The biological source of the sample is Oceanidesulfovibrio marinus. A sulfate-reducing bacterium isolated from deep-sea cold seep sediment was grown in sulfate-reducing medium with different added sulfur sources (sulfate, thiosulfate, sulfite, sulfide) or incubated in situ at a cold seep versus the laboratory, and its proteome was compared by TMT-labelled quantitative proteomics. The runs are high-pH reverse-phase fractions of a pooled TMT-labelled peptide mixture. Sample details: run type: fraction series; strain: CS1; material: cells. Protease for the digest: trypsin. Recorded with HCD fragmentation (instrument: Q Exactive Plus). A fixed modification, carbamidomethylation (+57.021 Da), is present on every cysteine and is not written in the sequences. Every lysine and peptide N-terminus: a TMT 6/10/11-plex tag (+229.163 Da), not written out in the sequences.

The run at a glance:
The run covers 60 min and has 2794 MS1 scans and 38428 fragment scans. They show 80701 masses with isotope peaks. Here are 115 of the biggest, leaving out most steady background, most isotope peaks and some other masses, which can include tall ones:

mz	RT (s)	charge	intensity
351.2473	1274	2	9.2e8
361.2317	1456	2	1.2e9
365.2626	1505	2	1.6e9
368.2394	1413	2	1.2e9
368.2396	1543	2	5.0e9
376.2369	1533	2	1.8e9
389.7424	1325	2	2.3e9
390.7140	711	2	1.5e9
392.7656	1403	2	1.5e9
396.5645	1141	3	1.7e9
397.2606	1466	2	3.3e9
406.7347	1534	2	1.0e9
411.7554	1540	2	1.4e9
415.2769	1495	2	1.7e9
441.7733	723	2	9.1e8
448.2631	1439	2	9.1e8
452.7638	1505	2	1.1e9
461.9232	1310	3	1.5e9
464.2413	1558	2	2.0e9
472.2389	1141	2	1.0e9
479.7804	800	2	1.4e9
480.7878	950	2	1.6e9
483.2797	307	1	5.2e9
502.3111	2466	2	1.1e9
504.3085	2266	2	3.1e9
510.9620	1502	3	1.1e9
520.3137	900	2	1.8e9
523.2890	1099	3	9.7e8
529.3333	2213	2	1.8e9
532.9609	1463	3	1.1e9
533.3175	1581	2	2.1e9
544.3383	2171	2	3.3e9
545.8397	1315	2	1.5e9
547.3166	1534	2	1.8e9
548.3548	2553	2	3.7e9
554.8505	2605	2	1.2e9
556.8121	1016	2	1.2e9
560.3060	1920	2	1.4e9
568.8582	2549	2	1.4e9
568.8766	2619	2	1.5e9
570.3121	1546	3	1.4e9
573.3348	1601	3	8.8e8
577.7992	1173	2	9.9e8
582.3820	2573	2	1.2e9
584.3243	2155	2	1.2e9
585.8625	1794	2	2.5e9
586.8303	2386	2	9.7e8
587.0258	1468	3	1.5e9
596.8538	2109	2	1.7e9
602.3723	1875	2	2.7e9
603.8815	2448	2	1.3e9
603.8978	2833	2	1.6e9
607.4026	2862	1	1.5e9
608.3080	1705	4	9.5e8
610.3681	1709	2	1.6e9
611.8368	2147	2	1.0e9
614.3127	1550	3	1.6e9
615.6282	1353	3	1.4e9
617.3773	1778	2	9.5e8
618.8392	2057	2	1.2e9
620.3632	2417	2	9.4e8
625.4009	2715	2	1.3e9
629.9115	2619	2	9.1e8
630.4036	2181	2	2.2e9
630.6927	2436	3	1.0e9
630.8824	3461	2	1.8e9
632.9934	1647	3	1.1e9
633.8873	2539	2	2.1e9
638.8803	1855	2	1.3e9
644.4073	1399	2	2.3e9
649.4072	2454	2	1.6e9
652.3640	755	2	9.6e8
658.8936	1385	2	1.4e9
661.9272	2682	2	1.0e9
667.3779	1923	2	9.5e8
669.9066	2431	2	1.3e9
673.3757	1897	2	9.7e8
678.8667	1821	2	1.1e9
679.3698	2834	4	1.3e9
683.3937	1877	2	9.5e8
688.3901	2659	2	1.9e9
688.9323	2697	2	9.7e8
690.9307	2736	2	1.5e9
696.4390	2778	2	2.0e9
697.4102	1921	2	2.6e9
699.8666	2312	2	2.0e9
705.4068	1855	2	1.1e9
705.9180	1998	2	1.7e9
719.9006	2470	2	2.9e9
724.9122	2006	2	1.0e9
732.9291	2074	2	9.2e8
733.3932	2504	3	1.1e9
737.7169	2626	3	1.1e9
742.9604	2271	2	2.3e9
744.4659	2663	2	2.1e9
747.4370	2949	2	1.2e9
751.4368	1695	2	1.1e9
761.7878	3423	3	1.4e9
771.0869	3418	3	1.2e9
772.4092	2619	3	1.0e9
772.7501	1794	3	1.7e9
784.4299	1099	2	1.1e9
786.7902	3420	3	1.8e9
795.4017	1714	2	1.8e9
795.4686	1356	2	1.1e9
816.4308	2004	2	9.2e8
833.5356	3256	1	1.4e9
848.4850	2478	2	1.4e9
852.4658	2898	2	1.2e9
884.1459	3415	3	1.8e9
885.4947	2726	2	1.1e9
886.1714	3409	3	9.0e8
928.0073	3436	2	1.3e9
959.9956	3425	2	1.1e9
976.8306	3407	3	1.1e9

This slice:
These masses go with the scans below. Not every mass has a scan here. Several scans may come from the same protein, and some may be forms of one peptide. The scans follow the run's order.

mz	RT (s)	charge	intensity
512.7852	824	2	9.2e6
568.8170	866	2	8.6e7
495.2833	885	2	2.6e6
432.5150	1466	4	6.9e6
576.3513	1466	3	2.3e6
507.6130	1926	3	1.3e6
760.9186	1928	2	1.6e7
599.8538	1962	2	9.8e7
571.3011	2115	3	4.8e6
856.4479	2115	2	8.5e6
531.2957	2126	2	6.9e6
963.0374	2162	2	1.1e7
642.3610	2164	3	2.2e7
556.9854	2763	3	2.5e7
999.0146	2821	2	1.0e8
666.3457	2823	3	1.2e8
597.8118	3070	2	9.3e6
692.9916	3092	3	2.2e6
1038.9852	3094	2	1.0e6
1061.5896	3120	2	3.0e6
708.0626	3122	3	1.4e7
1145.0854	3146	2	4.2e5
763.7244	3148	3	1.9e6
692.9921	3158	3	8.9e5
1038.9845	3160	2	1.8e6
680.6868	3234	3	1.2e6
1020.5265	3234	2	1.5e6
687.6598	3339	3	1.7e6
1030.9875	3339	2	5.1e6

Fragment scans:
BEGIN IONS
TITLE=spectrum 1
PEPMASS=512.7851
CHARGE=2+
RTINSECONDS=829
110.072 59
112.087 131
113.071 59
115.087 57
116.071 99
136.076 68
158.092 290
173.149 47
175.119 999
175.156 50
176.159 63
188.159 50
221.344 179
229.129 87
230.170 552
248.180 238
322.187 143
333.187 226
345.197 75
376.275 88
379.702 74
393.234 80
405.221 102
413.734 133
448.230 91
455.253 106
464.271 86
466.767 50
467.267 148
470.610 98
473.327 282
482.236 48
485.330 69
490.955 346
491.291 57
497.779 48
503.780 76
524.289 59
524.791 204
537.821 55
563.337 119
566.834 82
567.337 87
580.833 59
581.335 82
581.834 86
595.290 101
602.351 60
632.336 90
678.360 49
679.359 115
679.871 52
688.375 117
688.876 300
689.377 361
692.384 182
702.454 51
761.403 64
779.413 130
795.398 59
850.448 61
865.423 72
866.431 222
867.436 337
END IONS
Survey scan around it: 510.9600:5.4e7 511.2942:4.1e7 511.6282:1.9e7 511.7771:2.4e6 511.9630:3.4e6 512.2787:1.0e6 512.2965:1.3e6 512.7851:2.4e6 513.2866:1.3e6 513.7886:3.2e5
Possible peptides: {"YAVESAR": "95%"}
From: NADH-quinone oxidoreductase subunit D (nuoD, A0ABX6NP24)
Assigned peaks:
immonium R-NH3 112.087
immonium Y 136.076
y1-NH3 158.092
y1 175.119
y2-NH3 229.129
cleaved tag 230.170
y3 333.187
b1 393.234
b2 464.271
precursor-H2O++ 503.780
b3 563.337
y6 632.336
b4 692.384
b5-H2O 761.403
b5 779.413
b6 850.448

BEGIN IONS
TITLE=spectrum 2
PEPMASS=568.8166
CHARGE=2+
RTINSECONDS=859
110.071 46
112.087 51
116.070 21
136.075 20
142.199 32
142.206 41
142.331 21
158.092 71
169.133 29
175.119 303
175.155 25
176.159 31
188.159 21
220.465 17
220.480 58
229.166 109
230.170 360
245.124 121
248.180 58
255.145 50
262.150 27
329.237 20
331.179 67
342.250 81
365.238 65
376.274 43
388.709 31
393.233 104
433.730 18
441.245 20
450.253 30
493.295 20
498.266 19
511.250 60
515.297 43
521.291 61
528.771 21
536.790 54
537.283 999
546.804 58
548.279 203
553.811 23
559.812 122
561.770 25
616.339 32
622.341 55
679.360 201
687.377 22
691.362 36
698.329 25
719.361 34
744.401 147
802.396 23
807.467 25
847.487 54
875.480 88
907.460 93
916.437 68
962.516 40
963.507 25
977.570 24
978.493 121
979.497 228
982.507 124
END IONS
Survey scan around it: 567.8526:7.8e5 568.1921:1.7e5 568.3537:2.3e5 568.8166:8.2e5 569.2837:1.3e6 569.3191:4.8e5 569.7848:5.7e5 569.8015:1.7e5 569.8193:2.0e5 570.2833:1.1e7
Possible peptides: {"YGATGPVSR": "99%"}
From: NADH-quinone oxidoreductase subunit D (nuoD, A0ABX6NP24)
Assigned peaks:
immonium R-NH3 112.087
immonium Y 136.075
y1-NH3 158.092
y1 175.119
cleaved tag 230.170
y2-NH3 245.124
y2 262.150
a1 365.238
b1 393.233
y4-NH3 441.245
b2 450.253
a3 493.295
y5-NH3 498.266
y5 515.297
b3 521.291
precursor-H2O++ 559.812
y6 616.339
b4 622.341
b5 679.360
y7 687.377
y8 744.401
a7 847.487
b7 875.480
b8 962.516

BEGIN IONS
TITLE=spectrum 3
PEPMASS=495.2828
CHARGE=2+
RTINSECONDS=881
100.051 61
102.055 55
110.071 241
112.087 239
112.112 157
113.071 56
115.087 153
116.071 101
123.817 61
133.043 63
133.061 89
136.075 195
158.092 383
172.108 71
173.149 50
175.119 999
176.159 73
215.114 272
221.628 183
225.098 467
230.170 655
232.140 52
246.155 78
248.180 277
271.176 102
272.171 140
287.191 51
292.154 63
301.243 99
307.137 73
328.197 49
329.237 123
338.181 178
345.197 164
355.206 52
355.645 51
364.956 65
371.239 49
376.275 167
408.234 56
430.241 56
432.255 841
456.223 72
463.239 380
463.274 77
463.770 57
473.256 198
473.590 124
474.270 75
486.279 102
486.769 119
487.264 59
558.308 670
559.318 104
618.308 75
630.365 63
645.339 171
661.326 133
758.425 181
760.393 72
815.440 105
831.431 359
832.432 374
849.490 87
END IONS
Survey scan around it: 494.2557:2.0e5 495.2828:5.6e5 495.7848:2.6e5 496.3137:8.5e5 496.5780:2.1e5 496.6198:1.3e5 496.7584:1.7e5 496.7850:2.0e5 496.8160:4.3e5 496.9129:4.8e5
Possible peptides: {"VNDSLGR": "98%"}
From: Amino acid dehydrogenase (E8L03_17190, A0ABX6NIS7)
Assigned peaks:
immonium R-NH3 112.087
y1-NH3 158.092
y1 175.119
y2-NH3 215.114
cleaved tag 230.170
y2 232.140
a1 301.243
y3-NH3 328.197
b1 329.237
y4 432.255
precursor-H2O++ 486.279
precursor-NH3++ 486.769
b3 558.308
b4 645.339
y6 661.326
b5 758.425
b6 815.440

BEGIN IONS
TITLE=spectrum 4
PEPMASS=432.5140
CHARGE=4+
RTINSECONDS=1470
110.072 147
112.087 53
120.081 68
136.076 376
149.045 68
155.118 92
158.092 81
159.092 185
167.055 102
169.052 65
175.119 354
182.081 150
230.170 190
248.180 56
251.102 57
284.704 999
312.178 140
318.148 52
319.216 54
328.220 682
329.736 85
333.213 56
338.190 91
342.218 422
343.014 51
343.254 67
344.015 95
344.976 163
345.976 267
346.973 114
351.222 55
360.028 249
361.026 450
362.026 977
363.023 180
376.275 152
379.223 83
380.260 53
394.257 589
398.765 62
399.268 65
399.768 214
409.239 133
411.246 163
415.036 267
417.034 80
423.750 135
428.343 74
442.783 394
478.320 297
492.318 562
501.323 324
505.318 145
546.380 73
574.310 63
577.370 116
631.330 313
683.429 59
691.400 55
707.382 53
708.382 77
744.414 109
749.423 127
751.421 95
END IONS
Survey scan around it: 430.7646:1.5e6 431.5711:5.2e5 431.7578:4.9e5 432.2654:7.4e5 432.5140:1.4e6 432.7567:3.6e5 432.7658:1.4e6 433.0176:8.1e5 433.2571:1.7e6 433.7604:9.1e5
Possible peptides: {"KAEPVLGYVHR": "99%"}
From: NADH-quinone oxidoreductase subunit D (nuoD, A0ABX6NP24)
Assigned peaks:
immonium H 110.072
immonium R-NH3 112.087
immonium Y 136.076
y1-NH3 158.092
y1 175.119
cleaved tag 230.170
y2 312.178
b2++ 329.736
b3++ 394.257
y3 411.246
b4++ 442.783
b5++ 492.318
y4 574.310
b7++ 577.370
y5 631.330
y6 744.414

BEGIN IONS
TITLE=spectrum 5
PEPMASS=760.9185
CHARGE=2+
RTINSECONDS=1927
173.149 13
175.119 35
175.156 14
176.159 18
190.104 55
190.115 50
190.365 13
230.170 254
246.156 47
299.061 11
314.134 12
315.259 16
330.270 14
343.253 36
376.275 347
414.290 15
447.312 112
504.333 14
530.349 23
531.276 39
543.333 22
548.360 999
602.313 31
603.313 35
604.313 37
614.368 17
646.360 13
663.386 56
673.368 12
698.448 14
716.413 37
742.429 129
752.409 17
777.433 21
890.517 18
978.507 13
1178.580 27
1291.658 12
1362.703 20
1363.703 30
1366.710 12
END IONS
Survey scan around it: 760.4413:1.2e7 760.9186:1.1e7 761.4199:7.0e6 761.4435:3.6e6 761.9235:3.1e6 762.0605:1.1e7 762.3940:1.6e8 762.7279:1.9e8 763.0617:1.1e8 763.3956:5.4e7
Possible peptides: {"LAEAYLQQEAR": "90%"}
From: Amino acid dehydrogenase (E8L03_17190, A0ABX6NIS7)
Assigned peaks:
y1 175.119
cleaved tag 230.170
y2 246.156
a1 315.259
b1 343.253
b2 414.290
b3 543.333
b4 614.368
precursor-NH3++ 752.409
b5 777.433
b6 890.517
y8 978.507
y10 1178.580

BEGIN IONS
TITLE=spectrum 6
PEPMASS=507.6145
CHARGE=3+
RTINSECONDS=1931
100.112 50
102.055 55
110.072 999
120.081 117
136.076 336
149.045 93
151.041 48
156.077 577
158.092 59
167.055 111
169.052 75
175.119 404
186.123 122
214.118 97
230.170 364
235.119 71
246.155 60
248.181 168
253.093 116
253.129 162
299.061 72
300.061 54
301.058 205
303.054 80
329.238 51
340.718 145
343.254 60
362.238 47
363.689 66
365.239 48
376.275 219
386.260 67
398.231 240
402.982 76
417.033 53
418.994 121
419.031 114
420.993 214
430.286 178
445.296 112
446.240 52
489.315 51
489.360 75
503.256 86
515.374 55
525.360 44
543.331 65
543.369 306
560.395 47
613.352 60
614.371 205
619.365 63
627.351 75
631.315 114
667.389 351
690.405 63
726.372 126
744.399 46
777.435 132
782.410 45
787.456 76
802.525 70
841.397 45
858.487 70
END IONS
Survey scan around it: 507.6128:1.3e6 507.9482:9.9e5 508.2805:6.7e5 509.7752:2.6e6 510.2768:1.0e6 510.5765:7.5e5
Same neutral mass as scan 5, at another charge and at about the same time. Shared peaks include that scan's b1, b3, b4, b5, y1 and y2.
Possible peptides: {"LAEAYLQQEAR": "99%"}
From: Amino acid dehydrogenase (E8L03_17190, A0ABX6NIS7)
Assigned peaks:
immonium E 102.055
immonium Y 136.076
y1-NH3 158.092
y1 175.119
cleaved tag 230.170
y2 246.155
b1 343.254
y4 503.256
b3 543.331
b4 614.371
y5 631.315
y6 744.399
b5 777.435

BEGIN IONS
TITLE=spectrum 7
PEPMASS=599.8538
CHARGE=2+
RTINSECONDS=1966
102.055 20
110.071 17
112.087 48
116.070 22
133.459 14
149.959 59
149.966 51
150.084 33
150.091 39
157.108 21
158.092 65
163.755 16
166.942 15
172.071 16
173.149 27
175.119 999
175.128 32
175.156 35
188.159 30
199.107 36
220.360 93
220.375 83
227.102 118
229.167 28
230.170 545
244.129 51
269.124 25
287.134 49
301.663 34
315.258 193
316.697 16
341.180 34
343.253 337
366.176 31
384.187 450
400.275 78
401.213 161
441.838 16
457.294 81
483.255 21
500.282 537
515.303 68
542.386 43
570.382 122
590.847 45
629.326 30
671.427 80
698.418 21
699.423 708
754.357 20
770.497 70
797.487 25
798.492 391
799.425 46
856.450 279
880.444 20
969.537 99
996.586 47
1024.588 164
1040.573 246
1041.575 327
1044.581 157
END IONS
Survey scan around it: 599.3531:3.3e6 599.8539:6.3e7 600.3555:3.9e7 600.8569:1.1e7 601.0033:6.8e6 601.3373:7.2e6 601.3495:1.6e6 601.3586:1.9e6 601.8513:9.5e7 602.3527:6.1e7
Possible peptides: {"LGGIEVPER": "99%"}
From: NADH-quinone oxidoreductase subunit D (nuoD, A0ABX6NP24)
Assigned peaks:
immonium E 102.055
immonium R-NH3 112.087
y1-H2O 157.108
y1-NH3 158.092
y1 175.119
PE-CO internal 199.107
PE internal 227.102
cleaved tag 230.170
y2-NH3 287.134
a1 315.258
b1 343.253
y3-NH3 384.187
b2 400.275
y3 401.213
b3 457.294
y4-NH3 483.255
y4 500.282
a4 542.386
b4 570.382
precursor-H2O++ 590.847
y5 629.326
a5 671.427
b5 699.423
a6 770.497
b6 798.492
y7 799.425
y8 856.450
a8 996.586
b8 1024.588

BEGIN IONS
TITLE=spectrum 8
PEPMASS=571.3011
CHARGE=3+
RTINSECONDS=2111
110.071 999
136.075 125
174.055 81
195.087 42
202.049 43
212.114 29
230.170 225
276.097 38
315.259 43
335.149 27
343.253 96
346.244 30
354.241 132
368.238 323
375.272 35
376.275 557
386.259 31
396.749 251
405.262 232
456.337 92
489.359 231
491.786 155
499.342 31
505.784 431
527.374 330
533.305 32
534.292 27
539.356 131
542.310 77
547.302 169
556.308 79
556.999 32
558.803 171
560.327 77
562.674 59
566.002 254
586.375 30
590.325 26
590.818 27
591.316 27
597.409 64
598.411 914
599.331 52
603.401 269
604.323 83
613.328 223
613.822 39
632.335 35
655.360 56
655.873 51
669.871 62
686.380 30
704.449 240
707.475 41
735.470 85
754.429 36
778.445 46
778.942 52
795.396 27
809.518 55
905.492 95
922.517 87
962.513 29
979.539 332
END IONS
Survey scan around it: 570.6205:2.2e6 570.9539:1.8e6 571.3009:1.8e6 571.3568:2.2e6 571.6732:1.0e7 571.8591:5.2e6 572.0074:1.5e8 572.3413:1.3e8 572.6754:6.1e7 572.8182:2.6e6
Possible peptides: {"APAGEVYYAVESAR": "90%"}
From: NADH-quinone oxidoreductase subunit D (nuoD, A0ABX6NP24)
Assigned peaks:
immonium Y 136.075
cleaved tag 230.170
y6 632.335
b5 655.360
b6 754.429
y7 795.396

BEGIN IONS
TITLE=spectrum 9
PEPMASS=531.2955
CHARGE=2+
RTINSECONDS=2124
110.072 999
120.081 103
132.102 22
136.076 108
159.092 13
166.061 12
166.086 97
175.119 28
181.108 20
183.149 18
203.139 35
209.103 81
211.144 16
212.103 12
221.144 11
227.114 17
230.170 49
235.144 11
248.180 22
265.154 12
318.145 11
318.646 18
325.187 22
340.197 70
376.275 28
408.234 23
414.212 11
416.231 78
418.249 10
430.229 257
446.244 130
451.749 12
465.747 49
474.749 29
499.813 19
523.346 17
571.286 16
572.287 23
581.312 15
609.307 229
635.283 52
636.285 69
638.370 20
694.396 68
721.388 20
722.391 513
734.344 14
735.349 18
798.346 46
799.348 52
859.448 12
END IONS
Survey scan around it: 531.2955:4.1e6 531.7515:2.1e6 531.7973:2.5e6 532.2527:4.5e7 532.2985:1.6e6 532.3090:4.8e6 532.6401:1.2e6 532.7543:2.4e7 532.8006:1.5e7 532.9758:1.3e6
Possible peptides: {"TDYLHAL": "90%"}
From: NADH-quinone oxidoreductase subunit D (nuoD, A0ABX6NP24)
Assigned peaks:
immonium H 110.072
y1 132.102
immonium Y 136.076
HA-CO internal 181.108
y2 203.139
HA internal 209.103
cleaved tag 230.170
y3 340.197
YLH internal 414.212
a2 418.249
b5++ 430.229
b2 446.244
b6++ 465.747
a3 581.312
b3 609.307
a4 694.396
b4 722.391
b5 859.448

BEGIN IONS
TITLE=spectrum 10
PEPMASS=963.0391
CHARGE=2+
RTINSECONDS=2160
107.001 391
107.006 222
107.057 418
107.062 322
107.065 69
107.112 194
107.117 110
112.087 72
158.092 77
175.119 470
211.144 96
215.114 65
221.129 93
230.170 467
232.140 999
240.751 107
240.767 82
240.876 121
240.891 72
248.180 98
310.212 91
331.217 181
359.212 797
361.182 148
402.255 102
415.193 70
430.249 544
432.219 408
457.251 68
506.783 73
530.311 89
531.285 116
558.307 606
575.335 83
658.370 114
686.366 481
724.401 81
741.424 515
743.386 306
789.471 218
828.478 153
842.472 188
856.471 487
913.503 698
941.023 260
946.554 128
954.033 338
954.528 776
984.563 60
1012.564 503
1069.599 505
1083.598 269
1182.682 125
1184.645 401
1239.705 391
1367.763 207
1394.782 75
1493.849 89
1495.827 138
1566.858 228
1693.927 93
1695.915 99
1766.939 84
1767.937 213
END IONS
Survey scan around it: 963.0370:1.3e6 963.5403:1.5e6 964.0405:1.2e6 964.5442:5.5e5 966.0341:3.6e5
Possible peptides: {"EAQQGLGVATPLVAEGR": "99%"}
From: Cytidylate kinase (cmk, A0ABX6NG19)
Assigned peaks:
immonium R-NH3 112.087
y1-NH3 158.092
y1 175.119
PL internal 211.144
y2-NH3 215.114
cleaved tag 230.170
y2 232.140
PLV internal 310.212
a1 331.217
b1 359.212
y3 361.182
a2 402.255
y4-NH3 415.193
b2 430.249
y4 432.219
a3 530.311
y5 531.285
b3 558.307
a4 658.370
b4 686.366
y7-NH3 724.401
y7 741.424
b5 743.386
a6 828.478
y8 842.472
b6 856.471
precursor-H2O++ 954.033
precursor-NH3++ 954.528
a8 984.563
b8 1012.564
y11 1069.599
b9 1083.598
y12 1182.682
b10 1184.645
y13 1239.705
y14 1367.763
b12 1394.782
b13 1493.849
y15 1495.827
y16 1566.858
b15 1693.927

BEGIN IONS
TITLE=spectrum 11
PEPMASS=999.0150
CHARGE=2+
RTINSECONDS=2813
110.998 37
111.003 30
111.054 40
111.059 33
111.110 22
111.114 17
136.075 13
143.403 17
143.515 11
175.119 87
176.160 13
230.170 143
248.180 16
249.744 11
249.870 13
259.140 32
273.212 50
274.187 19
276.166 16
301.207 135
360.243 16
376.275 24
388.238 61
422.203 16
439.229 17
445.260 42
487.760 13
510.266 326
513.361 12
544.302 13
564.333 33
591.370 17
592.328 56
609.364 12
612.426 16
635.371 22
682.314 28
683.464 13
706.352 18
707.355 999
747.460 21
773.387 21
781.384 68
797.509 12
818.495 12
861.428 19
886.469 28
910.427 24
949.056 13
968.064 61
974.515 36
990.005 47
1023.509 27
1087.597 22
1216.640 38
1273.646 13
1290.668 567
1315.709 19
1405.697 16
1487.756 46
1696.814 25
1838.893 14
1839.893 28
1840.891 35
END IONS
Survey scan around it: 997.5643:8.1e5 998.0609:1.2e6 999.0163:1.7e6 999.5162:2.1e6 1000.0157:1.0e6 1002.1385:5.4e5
Possible peptides: {"ASGFDPGLLEVGDAYTR": "50%", "ASGFDPGLIEVGDAYTR": "50%"}
The sequence fits with Ile and with Leu.
From: NADH-quinone oxidoreductase subunit D (nuoD, A0ABX6NP24)
Assigned peaks for the leading candidate:
immonium Y 136.075
y1 175.119
cleaved tag 230.170
y2-NH3 259.140
a1 273.212
y2 276.166
b1 301.207
a2 360.243
b2 388.238
y3-NH3 422.203
y3 439.229
b3 445.260
y4 510.266
a4 564.333
b4 592.328
PGLLEV internal 609.364
y6 682.314
b5 707.355
y7 781.384
b7 861.428
y8 910.427
b8 974.515
precursor-H2O++ 990.005
y9 1023.509
b9 1087.597
b10 1216.640
y12-NH3 1273.646
y12 1290.668
b11 1315.709
y13 1405.697
b13 1487.756
y16 1696.814

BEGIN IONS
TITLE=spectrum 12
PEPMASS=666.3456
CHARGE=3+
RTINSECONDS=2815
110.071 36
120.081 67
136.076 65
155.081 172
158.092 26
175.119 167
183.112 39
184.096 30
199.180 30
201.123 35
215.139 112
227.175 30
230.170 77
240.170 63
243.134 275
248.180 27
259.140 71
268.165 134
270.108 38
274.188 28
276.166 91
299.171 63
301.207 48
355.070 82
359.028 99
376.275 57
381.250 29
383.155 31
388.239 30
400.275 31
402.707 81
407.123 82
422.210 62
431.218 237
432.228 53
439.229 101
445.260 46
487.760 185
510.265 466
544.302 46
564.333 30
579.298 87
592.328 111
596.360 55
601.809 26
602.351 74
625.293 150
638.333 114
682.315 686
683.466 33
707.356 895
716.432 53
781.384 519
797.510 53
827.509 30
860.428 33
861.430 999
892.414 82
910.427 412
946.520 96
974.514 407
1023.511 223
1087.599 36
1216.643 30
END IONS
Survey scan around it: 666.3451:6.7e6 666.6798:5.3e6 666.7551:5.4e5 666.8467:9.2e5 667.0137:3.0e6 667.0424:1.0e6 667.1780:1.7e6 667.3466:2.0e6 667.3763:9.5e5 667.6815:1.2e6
Possible peptides: {"ASGFDPGLLEVGDAYTR": "50%", "ASGFDPGLIEVGDAYTR": "50%"}
The sequence fits with Ile and with Leu.
From: NADH-quinone oxidoreductase subunit D (nuoD, A0ABX6NP24)
Assigned peaks for the leading candidate:
immonium F 120.081
immonium Y 136.076
PG internal 155.081
y1-NH3 158.092
y1 175.119
LL-CO internal 199.180
LE-CO internal 215.139
LL internal 227.175
cleaved tag 230.170
LE internal 243.134
y2-NH3 259.140
PGL internal 268.165
DPG internal 270.108
y2 276.166
b1 301.207
PGLL internal 381.250
b2 388.239
y3 439.229
b3 445.260
y4 510.265
a4 564.333
b4 592.328
y5 625.293
y6 682.315
b5 707.356
y7 781.384
b7 861.430
y8-H2O 892.414
y8 910.427
a8 946.520
b8 974.514
y9 1023.511
b9 1087.599
b10 1216.643

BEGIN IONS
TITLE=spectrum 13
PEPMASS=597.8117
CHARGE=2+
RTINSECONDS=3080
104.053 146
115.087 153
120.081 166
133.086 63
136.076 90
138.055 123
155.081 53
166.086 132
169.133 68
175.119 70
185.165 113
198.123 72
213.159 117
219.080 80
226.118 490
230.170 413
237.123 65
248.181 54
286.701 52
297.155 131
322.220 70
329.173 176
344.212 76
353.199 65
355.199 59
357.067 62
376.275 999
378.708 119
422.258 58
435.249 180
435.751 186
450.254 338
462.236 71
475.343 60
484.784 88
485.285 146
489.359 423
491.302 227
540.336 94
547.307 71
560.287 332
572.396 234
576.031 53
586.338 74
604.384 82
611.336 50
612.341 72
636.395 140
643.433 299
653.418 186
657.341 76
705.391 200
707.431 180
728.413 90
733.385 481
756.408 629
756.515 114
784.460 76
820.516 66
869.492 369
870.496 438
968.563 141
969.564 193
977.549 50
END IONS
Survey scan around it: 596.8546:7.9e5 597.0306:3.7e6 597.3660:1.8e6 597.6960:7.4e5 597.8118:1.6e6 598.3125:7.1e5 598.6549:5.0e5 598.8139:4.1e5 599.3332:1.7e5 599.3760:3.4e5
Possible peptides: {"GYPWPQAF": "55%"}
From: Amino acid dehydrogenase (E8L03_17190, A0ABX6NIS7), if the peptide is right
Assigned peaks:
immonium F 120.081
immonium Y 136.076
y1 166.086
cleaved tag 230.170
y2 237.123
a2 422.258
b2 450.254
y4 462.236
b3 547.307
a4 705.391
b4 733.385

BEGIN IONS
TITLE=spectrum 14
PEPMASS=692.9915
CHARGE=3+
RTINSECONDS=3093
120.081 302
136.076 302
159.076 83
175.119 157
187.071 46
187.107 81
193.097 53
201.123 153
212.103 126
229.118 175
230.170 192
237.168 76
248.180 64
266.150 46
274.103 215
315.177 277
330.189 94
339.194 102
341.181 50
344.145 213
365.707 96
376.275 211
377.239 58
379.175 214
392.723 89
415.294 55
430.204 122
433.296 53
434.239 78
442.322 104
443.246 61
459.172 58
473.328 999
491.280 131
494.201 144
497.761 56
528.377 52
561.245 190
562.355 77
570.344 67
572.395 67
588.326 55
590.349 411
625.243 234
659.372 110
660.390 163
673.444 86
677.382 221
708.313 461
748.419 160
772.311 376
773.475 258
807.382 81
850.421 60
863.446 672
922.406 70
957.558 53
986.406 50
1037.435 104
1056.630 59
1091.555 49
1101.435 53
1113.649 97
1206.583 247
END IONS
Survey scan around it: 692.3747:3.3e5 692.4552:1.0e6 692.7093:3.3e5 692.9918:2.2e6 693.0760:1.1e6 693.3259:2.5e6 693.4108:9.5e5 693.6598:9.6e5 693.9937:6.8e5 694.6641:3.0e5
Possible peptides: {"FGGVSADLDDVFMDGM(+15.99)R": "99%"}
From: NADH-quinone oxidoreductase subunit D (nuoD, A0ABX6NP24)
Assigned peaks:
immonium F 120.081
y1 175.119
cleaved tag 230.170
SAD internal 274.103
y3-CH4SO 315.177
DLD internal 344.145
b1 377.239
y3 379.175
y4-CH4SO 430.204
DLDD internal 459.172
b3 491.280
y4 494.201
y5-CH4SO 561.245
a4 562.355
b4 590.349
y5 625.243
b5-H2O 659.372
b5 677.382
y6-CH4SO 708.313
b6 748.419
y6 772.311
y7-CH4SO 807.382
b7 863.446
y8-CH4SO 922.406
y8 986.406
y9-CH4SO 1037.435
b9 1091.555
y9 1101.435
b10 1206.583

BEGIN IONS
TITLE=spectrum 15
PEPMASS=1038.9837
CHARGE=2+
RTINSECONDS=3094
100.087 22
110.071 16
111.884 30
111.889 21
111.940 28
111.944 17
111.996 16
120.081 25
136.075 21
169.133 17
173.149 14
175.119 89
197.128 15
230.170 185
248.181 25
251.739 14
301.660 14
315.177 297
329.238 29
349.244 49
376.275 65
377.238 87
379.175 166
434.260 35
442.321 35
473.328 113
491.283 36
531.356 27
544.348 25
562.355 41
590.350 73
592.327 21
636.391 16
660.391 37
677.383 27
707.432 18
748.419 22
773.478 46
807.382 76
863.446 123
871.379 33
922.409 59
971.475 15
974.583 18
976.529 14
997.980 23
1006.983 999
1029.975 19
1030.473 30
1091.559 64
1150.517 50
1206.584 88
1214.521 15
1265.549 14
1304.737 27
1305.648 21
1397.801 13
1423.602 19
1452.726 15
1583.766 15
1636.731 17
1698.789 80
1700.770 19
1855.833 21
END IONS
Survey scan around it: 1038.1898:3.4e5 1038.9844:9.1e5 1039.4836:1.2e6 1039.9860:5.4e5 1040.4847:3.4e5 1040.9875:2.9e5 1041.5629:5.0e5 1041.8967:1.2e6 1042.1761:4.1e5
The same neutral mass as scan 14, at another charge and at about the same time. Shared peaks include scan 14's b4, b5, b6, b7, b9, b10, y1 and y3.
Possible peptides: {"FGGVSADLDDVFMDGM(+15.99)R": "99%"}
From: NADH-quinone oxidoreductase subunit D (nuoD, A0ABX6NP24)
Assigned peaks:
immonium F 120.081
y1 175.119
cleaved tag 230.170
y3-CH4SO 315.177
a1 349.244
b1 377.238
y3 379.175
b2 434.260
b3 491.283
a4 562.355
b4 590.350
b5 677.383
b6 748.419
y7-CH4SO 807.382
b7 863.446
y7 871.379
y8-CH4SO 922.409
b8 976.529
precursor-CH4SO++ 1006.983
precursor-H2O++ 1029.975
precursor-NH3++ 1030.473
b9 1091.559
y10-CH4SO 1150.517
b10 1206.584
y10 1214.521
y11-CH4SO 1265.549
b11 1305.648
b12 1452.726
b13 1583.766
y16-CH4SO 1636.731
b14 1698.789

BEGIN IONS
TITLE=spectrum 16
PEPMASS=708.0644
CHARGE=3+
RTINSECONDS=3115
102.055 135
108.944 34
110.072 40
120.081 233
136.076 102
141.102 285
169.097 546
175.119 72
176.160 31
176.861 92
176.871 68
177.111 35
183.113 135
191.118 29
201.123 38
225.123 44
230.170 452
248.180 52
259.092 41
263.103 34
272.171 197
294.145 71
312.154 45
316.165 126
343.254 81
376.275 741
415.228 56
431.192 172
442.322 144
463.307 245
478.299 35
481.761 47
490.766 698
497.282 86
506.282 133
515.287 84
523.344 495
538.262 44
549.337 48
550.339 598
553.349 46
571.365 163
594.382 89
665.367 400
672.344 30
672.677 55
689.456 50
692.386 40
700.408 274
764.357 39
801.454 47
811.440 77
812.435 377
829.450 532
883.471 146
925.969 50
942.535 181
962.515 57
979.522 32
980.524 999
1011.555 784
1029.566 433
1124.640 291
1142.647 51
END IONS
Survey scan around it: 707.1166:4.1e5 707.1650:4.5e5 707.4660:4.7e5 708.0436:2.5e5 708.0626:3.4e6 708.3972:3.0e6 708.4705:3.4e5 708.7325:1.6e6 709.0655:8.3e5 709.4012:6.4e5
Possible peptides: {"LVEEELSIPAFDSSK": "99%"}
From: Amino acid dehydrogenase (E8L03_17190, A0ABX6NIS7)
Assigned peaks:
immonium E 102.055
immonium F 120.081
PA-CO internal 141.102
PA internal 169.097
LS-H2O internal 183.113
LS internal 201.123
cleaved tag 230.170
EE internal 259.092
FD internal 263.103
PAF internal 316.165
b1 343.254
y1 376.275
PAFD internal 431.192
b2 442.322
y2 463.307
y7-H2O++ 481.761
y7++ 490.766
y3 550.339
b3-H2O 553.349
b3 571.365
y4 665.367
b4 700.408
a5 801.454
b5-H2O 811.440
y5 812.435
b5 829.450
y6 883.471
b6 942.535
y7-H2O 962.515
y7 980.524
b7-H2O 1011.555
b7 1029.566
b8-H2O 1124.640
b8 1142.647

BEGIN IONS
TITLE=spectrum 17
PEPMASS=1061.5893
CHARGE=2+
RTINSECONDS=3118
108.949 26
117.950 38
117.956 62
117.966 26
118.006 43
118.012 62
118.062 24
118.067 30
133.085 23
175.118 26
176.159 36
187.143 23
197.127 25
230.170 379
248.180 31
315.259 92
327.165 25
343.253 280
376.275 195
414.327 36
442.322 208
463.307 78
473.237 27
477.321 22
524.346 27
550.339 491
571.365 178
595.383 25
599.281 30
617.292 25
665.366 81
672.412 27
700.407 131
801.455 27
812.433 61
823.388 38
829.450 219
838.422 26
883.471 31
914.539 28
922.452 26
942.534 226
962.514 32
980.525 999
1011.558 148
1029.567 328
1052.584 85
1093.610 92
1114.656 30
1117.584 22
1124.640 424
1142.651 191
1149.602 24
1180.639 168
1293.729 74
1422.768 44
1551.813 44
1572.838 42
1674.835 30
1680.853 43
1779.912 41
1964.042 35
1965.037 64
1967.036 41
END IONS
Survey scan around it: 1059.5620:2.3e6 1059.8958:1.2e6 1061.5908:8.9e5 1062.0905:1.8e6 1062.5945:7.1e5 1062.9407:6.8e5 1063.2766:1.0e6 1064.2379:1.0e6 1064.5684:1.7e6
Same neutral mass as scan 16, at another charge and at about the same time. Shared peaks include that scan's b8, y1, y2, y3, y4, y5, y6 and y7.
Possible peptides: {"LVEEELSIPAFDSSK": "99%"}
From: Amino acid dehydrogenase (E8L03_17190, A0ABX6NIS7)
Assigned peaks:
cleaved tag 230.170
a1 315.259
b1 343.253
y1 376.275
a2 414.327
b2 442.322
y2 463.307
y3 550.339
b3 571.365
y4 665.366
a4 672.412
b4 700.407
a5 801.455
y5 812.433
b5 829.450
y6 883.471
a6 914.539
b6 942.534
y7-H2O 962.514
y7 980.525
b7-H2O 1011.558
b7 1029.567
precursor-H2O++ 1052.584
y8 1093.610
a8 1114.656
b8-H2O 1124.640
b8 1142.651
y9 1180.639
y10 1293.729
y11 1422.768
y12 1551.813
b12 1572.838
y13 1680.853
y14 1779.912

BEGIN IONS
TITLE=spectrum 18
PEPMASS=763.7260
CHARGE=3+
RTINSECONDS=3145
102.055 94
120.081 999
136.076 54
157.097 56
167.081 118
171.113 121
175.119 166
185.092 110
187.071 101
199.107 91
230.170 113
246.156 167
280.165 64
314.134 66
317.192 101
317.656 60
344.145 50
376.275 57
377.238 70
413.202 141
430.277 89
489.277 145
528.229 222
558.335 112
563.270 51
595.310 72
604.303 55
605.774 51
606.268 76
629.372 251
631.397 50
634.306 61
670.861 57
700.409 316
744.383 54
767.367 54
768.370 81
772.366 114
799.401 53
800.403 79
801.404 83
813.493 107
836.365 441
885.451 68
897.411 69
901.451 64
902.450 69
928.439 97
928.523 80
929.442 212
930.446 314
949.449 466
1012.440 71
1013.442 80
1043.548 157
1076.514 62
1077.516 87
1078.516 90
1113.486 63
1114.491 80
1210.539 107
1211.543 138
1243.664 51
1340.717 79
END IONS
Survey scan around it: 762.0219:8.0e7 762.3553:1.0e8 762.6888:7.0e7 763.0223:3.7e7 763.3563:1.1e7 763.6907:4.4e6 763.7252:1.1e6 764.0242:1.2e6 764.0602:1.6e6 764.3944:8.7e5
Possible peptides: {"EM(+15.99)GASDLPSLDDLAAQIAAR": "99%"}
From: Cytidylate kinase (cmk, A0ABX6NG19)
Assigned peaks:
immonium E 102.055
y1 175.119
cleaved tag 230.170
y2 246.156
y3 317.192
LDD internal 344.145
SDLP internal 413.202
y4 430.277
PSLDD internal 528.229
y5 558.335
b3 563.270
y18+++ 595.310
y6 629.372
b4 634.306
y13++ 670.861
y7 700.409
b6-CH4SO 772.366
y8 813.493
b6 836.365
b7-CH4SO 885.451
y9 928.523
b7 949.449
y10 1043.548
y12 1243.664
y13 1340.717

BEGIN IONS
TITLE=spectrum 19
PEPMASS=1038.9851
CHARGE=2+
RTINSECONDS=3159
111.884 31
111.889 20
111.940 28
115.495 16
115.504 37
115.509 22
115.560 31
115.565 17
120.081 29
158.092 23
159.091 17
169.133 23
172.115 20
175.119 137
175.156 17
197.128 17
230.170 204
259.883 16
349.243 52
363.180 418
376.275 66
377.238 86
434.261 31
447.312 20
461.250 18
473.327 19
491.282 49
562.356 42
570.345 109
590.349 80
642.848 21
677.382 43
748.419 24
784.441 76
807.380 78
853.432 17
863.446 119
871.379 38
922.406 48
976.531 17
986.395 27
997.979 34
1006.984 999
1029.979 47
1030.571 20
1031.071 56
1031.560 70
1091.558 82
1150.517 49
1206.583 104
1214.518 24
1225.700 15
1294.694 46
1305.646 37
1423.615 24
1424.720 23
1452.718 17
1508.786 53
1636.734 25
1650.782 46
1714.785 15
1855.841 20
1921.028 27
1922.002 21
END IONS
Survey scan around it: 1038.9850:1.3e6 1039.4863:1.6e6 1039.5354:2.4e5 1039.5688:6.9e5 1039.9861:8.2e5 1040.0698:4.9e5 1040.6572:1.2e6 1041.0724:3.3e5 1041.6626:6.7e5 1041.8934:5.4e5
Same precursor as scan 15. A modification may sit on another residue here, which would move the fragments between the two sites. Recurring here: that scan's b8, b9, b10, b11, b12, y1, y7 and y10.
Possible peptides: {"FGGVSADLDDVFM(+15.99)DGMR": "99%"}
From: NADH-quinone oxidoreductase subunit D (nuoD, A0ABX6NP24)
Assigned peaks:
immonium F 120.081
y1-NH3 158.092
y1 175.119
cleaved tag 230.170
a1 349.243
y3 363.180
b1 377.238
b2 434.261
b3 491.282
a4 562.356
b4 590.349
b5 677.382
b6 748.419
y7-CH4SO 807.380
b7 863.446
y7 871.379
y8-CH4SO 922.406
b8 976.531
precursor-CH4SO++ 1006.984
precursor-H2O++ 1029.979
b9 1091.558
y10-CH4SO 1150.517
b10 1206.583
y10 1214.518
b11 1305.646
y13-CH4SO 1423.615
a12 1424.720
b12 1452.718
y16-CH4SO 1636.734
b14-CH4SO 1650.782
b14 1714.785

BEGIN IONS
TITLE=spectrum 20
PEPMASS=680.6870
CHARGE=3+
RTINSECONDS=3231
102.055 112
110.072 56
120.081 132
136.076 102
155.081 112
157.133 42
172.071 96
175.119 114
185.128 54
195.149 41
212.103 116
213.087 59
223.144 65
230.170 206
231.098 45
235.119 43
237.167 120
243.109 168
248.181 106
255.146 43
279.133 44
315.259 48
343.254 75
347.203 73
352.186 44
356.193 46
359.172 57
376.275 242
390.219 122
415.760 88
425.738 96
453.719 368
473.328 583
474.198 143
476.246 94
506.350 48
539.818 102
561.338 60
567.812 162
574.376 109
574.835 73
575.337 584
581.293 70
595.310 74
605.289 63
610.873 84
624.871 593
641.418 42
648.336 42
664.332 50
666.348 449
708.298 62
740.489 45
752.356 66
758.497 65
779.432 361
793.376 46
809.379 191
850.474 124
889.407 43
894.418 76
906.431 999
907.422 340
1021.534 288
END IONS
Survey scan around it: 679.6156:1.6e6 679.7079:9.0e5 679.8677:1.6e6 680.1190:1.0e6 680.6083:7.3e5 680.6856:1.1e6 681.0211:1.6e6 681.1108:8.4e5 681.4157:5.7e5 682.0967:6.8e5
Possible peptides: {"FMSAIAGNLPGFEEATR": "99%"}
From: DUF2239 family protein (E8L03_08540, A0ABX6NGY8)
Assigned peaks:
immonium E 102.055
immonium F 120.081
y1 175.119
cleaved tag 230.170
AGN internal 243.109
y3 347.203
IAGN internal 356.193
y8++ 453.719
y4 476.246
b3 595.310
y5 605.289
b4-H2O 648.336
b4 666.348
y6 752.356
b5 779.432
y7 809.379
b6 850.474
y8-NH3 889.407
y8 906.431
b8 1021.534

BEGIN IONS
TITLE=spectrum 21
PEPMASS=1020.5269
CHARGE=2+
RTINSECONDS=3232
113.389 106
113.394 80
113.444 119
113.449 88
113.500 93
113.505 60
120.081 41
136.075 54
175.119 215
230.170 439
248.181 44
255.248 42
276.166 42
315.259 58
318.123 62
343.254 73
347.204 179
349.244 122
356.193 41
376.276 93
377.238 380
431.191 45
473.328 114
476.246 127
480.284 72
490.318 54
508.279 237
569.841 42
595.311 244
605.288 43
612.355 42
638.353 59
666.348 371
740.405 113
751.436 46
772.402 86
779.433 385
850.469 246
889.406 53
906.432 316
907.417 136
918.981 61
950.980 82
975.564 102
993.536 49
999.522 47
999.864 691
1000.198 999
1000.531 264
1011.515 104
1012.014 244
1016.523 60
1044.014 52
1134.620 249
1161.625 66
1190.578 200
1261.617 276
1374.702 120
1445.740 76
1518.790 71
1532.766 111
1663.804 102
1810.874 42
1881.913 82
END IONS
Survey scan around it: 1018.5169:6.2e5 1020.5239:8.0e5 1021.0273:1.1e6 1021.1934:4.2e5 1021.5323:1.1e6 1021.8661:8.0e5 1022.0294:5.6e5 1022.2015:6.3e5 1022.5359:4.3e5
Same neutral mass as scan 20, in a different charge state and at about the same time. The peaks in common include scan 20's b4, b5, b6, y1, y3, y4, y5 and y8.
Possible peptides: {"FMSAIAGNLPGFEEATR": "99%"}
From: DUF2239 family protein (E8L03_08540, A0ABX6NGY8)
Assigned peaks:
immonium F 120.081
y1 175.119
cleaved tag 230.170
y2 276.166
y3 347.204
a1 349.244
IAGN internal 356.193
b1 377.238
PGFE internal 431.191
y4 476.246
a2 480.284
b2 508.279
b3 595.311
y5 605.288
a4 638.353
b4 666.348
a5 751.436
b5 779.433
b6 850.469
y8-NH3 889.406
y8 906.432
precursor-H2O++ 1011.515
precursor-NH3++ 1012.014
b9 1134.620
y11 1190.578
y12 1261.617
y13 1374.702
y14 1445.740
y15 1532.766
y16 1663.804

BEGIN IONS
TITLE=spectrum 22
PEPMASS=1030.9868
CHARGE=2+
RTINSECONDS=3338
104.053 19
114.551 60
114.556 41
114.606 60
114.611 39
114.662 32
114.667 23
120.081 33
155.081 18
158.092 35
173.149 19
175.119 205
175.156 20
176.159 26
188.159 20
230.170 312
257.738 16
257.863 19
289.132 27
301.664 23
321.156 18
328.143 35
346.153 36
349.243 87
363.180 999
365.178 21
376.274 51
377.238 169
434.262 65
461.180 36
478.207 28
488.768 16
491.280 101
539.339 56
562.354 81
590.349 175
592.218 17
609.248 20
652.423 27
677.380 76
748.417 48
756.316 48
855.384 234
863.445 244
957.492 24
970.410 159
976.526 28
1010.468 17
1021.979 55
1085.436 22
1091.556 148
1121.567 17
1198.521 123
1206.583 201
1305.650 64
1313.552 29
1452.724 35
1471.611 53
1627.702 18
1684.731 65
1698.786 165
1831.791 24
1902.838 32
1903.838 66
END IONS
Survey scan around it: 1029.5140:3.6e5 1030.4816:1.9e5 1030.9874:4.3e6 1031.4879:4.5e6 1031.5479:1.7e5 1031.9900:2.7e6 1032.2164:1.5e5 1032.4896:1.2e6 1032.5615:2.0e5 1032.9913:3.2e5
Against scan 14, this peptide measures about 15.99 Da lighter. The peaks in common include scan 14's b3, b4, b5, b6, b7, b9, b10 and y1. Shifted by that mass: that scan's y3 to 363.180, y4 to 478.207, y5 to 609.248, y6 to 756.316, y8 to 970.410.
Possible peptides: {"FGGVSADLDDVFMDGMR": "99%"}
From: NADH-quinone oxidoreductase subunit D (nuoD, A0ABX6NP24)
Assigned peaks:
immonium M 104.053
immonium F 120.081
y1-NH3 158.092
y1 175.119
cleaved tag 230.170
y2-NH3 289.132
y3-NH3 346.153
a1 349.243
y3 363.180
b1 377.238
b2 434.262
y4-NH3 461.180
y4 478.207
b3 491.280
a4 562.354
b4 590.349
y5-NH3 592.218
y5 609.248
b5 677.380
b6 748.417
y6 756.316
y7 855.384
b7 863.445
y8 970.410
b8 976.526
precursor-H2O++ 1021.979
y9 1085.436
b9 1091.556
y10 1198.521
b10 1206.583
b11 1305.650
y11 1313.552
b12 1452.724
y13 1471.611
y15 1627.702
y16 1684.731
b14 1698.786

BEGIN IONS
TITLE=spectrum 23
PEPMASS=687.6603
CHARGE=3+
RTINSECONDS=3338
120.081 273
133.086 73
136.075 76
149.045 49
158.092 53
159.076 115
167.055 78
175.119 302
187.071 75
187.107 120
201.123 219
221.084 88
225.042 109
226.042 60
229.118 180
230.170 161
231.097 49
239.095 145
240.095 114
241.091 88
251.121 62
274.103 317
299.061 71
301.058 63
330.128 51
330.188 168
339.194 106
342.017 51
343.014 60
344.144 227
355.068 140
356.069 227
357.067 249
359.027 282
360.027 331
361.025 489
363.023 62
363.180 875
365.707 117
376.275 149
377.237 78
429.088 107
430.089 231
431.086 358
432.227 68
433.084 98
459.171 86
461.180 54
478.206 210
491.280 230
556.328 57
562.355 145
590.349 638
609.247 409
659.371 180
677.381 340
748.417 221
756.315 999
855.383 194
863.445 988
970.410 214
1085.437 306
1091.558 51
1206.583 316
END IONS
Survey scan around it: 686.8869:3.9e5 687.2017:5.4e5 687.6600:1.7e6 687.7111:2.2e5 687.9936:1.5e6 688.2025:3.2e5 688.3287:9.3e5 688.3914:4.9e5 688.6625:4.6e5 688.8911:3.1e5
Same neutral mass as scan 22, in a different charge state and at about the same time. Recurring here: scan 22's y1, y3, y4, y5, y6, y7, y8 and y9.
Possible peptides: {"FGGVSADLDDVFMDGMR": "99%"}
From: NADH-quinone oxidoreductase subunit D (nuoD, A0ABX6NP24)
Assigned peaks:
immonium F 120.081
y1-NH3 158.092
SA internal 159.076
y1 175.119
AD internal 187.071
VS internal 187.107
DL-CO internal 201.123
DL internal 229.118
cleaved tag 230.170
y4-NH3++ 231.097
SAD internal 274.103
DDV internal 330.128
DLD internal 344.144
y3 363.180
b1 377.237
DLDD internal 459.171
y4-NH3 461.180
y4 478.206
b3 491.280
a4 562.355
b4 590.349
y5 609.247
b5-H2O 659.371
b5 677.381
b6 748.417
y6 756.315
y7 855.383
b7 863.445
y8 970.410
y9 1085.437
b9 1091.558
b10 1206.583

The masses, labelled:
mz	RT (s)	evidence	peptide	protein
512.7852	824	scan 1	YAVESAR	nuoD
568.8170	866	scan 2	YGATGPVSR	nuoD
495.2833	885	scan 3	VNDSLGR	Amino acid dehydrogenase (A0ABX6NIS7)
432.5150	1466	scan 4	KAEPVLGYVHR	nuoD
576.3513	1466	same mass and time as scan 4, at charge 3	KAEPVLGYVHR	nuoD
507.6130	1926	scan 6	LAEAYLQQEAR	Amino acid dehydrogenase (A0ABX6NIS7)
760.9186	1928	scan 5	LAEAYLQQEAR	Amino acid dehydrogenase (A0ABX6NIS7)
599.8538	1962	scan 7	LGGIEVPER	nuoD
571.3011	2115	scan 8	APAGEVYYAVESAR	nuoD
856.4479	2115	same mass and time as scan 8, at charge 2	APAGEVYYAVESAR	nuoD
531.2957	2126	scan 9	TDYLHAL	nuoD
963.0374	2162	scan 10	EAQQGLGVATPLVAEGR	cmk
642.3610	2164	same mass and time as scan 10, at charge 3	EAQQGLGVATPLVAEGR	cmk
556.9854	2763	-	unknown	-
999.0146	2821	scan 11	ASGFDPGLLEVGDAYTR (I or L uncertain)	nuoD
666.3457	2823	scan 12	ASGFDPGLLEVGDAYTR (I or L uncertain)	nuoD
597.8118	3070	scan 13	GYPWPQAF (uncertain)	Amino acid dehydrogenase (A0ABX6NIS7), if the peptide is right
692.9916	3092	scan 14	FGGVSADLDDVFMDGM(+15.99)R	nuoD
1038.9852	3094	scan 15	FGGVSADLDDVFMDGM(+15.99)R	nuoD
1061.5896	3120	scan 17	LVEEELSIPAFDSSK	Amino acid dehydrogenase (A0ABX6NIS7)
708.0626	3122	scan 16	LVEEELSIPAFDSSK	Amino acid dehydrogenase (A0ABX6NIS7)
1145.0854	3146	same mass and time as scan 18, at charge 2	EM(+15.99)GASDLPSLDDLAAQIAAR	cmk
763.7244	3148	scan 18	EM(+15.99)GASDLPSLDDLAAQIAAR	cmk
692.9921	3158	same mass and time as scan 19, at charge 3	FGGVSADLDDVFM(+15.99)DGMR	nuoD
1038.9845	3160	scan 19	FGGVSADLDDVFM(+15.99)DGMR	nuoD
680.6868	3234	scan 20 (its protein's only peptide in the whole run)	FMSAIAGNLPGFEEATR	DUF2239 family protein (A0ABX6NGY8) (rests on one peptide)
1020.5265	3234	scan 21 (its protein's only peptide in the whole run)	FMSAIAGNLPGFEEATR	DUF2239 family protein (A0ABX6NGY8) (rests on one peptide)
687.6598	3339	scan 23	FGGVSADLDDVFMDGMR	nuoD
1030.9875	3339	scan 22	FGGVSADLDDVFMDGMR	nuoD

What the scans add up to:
- Scans 1, 2, 4, 7, 8, 9, 11, 12, 14, 15, 19, 22 and 23: 8 peptides of NADH-quinone oxidoreductase subunit D (nuoD, A0ABX6NP24). These scans cover residues 17-33, 72-82, 103-109, 122-130, 193-209, 250-258 and 334-347 of its 406 residues.
- Scans 3, 5, 6, 16 and 17: 3 peptides of Amino acid dehydrogenase (E8L03_17190, A0ABX6NIS7). These scans cover residues 70-76, 770-784 and 1037-1047 of its 1086 residues. Scan 13 may belong here too.
- Scans 10 and 18: 2 peptides of Cytidylate kinase (cmk, A0ABX6NG19). These scans cover residues 115-131 and 164-183 of its 226 residues.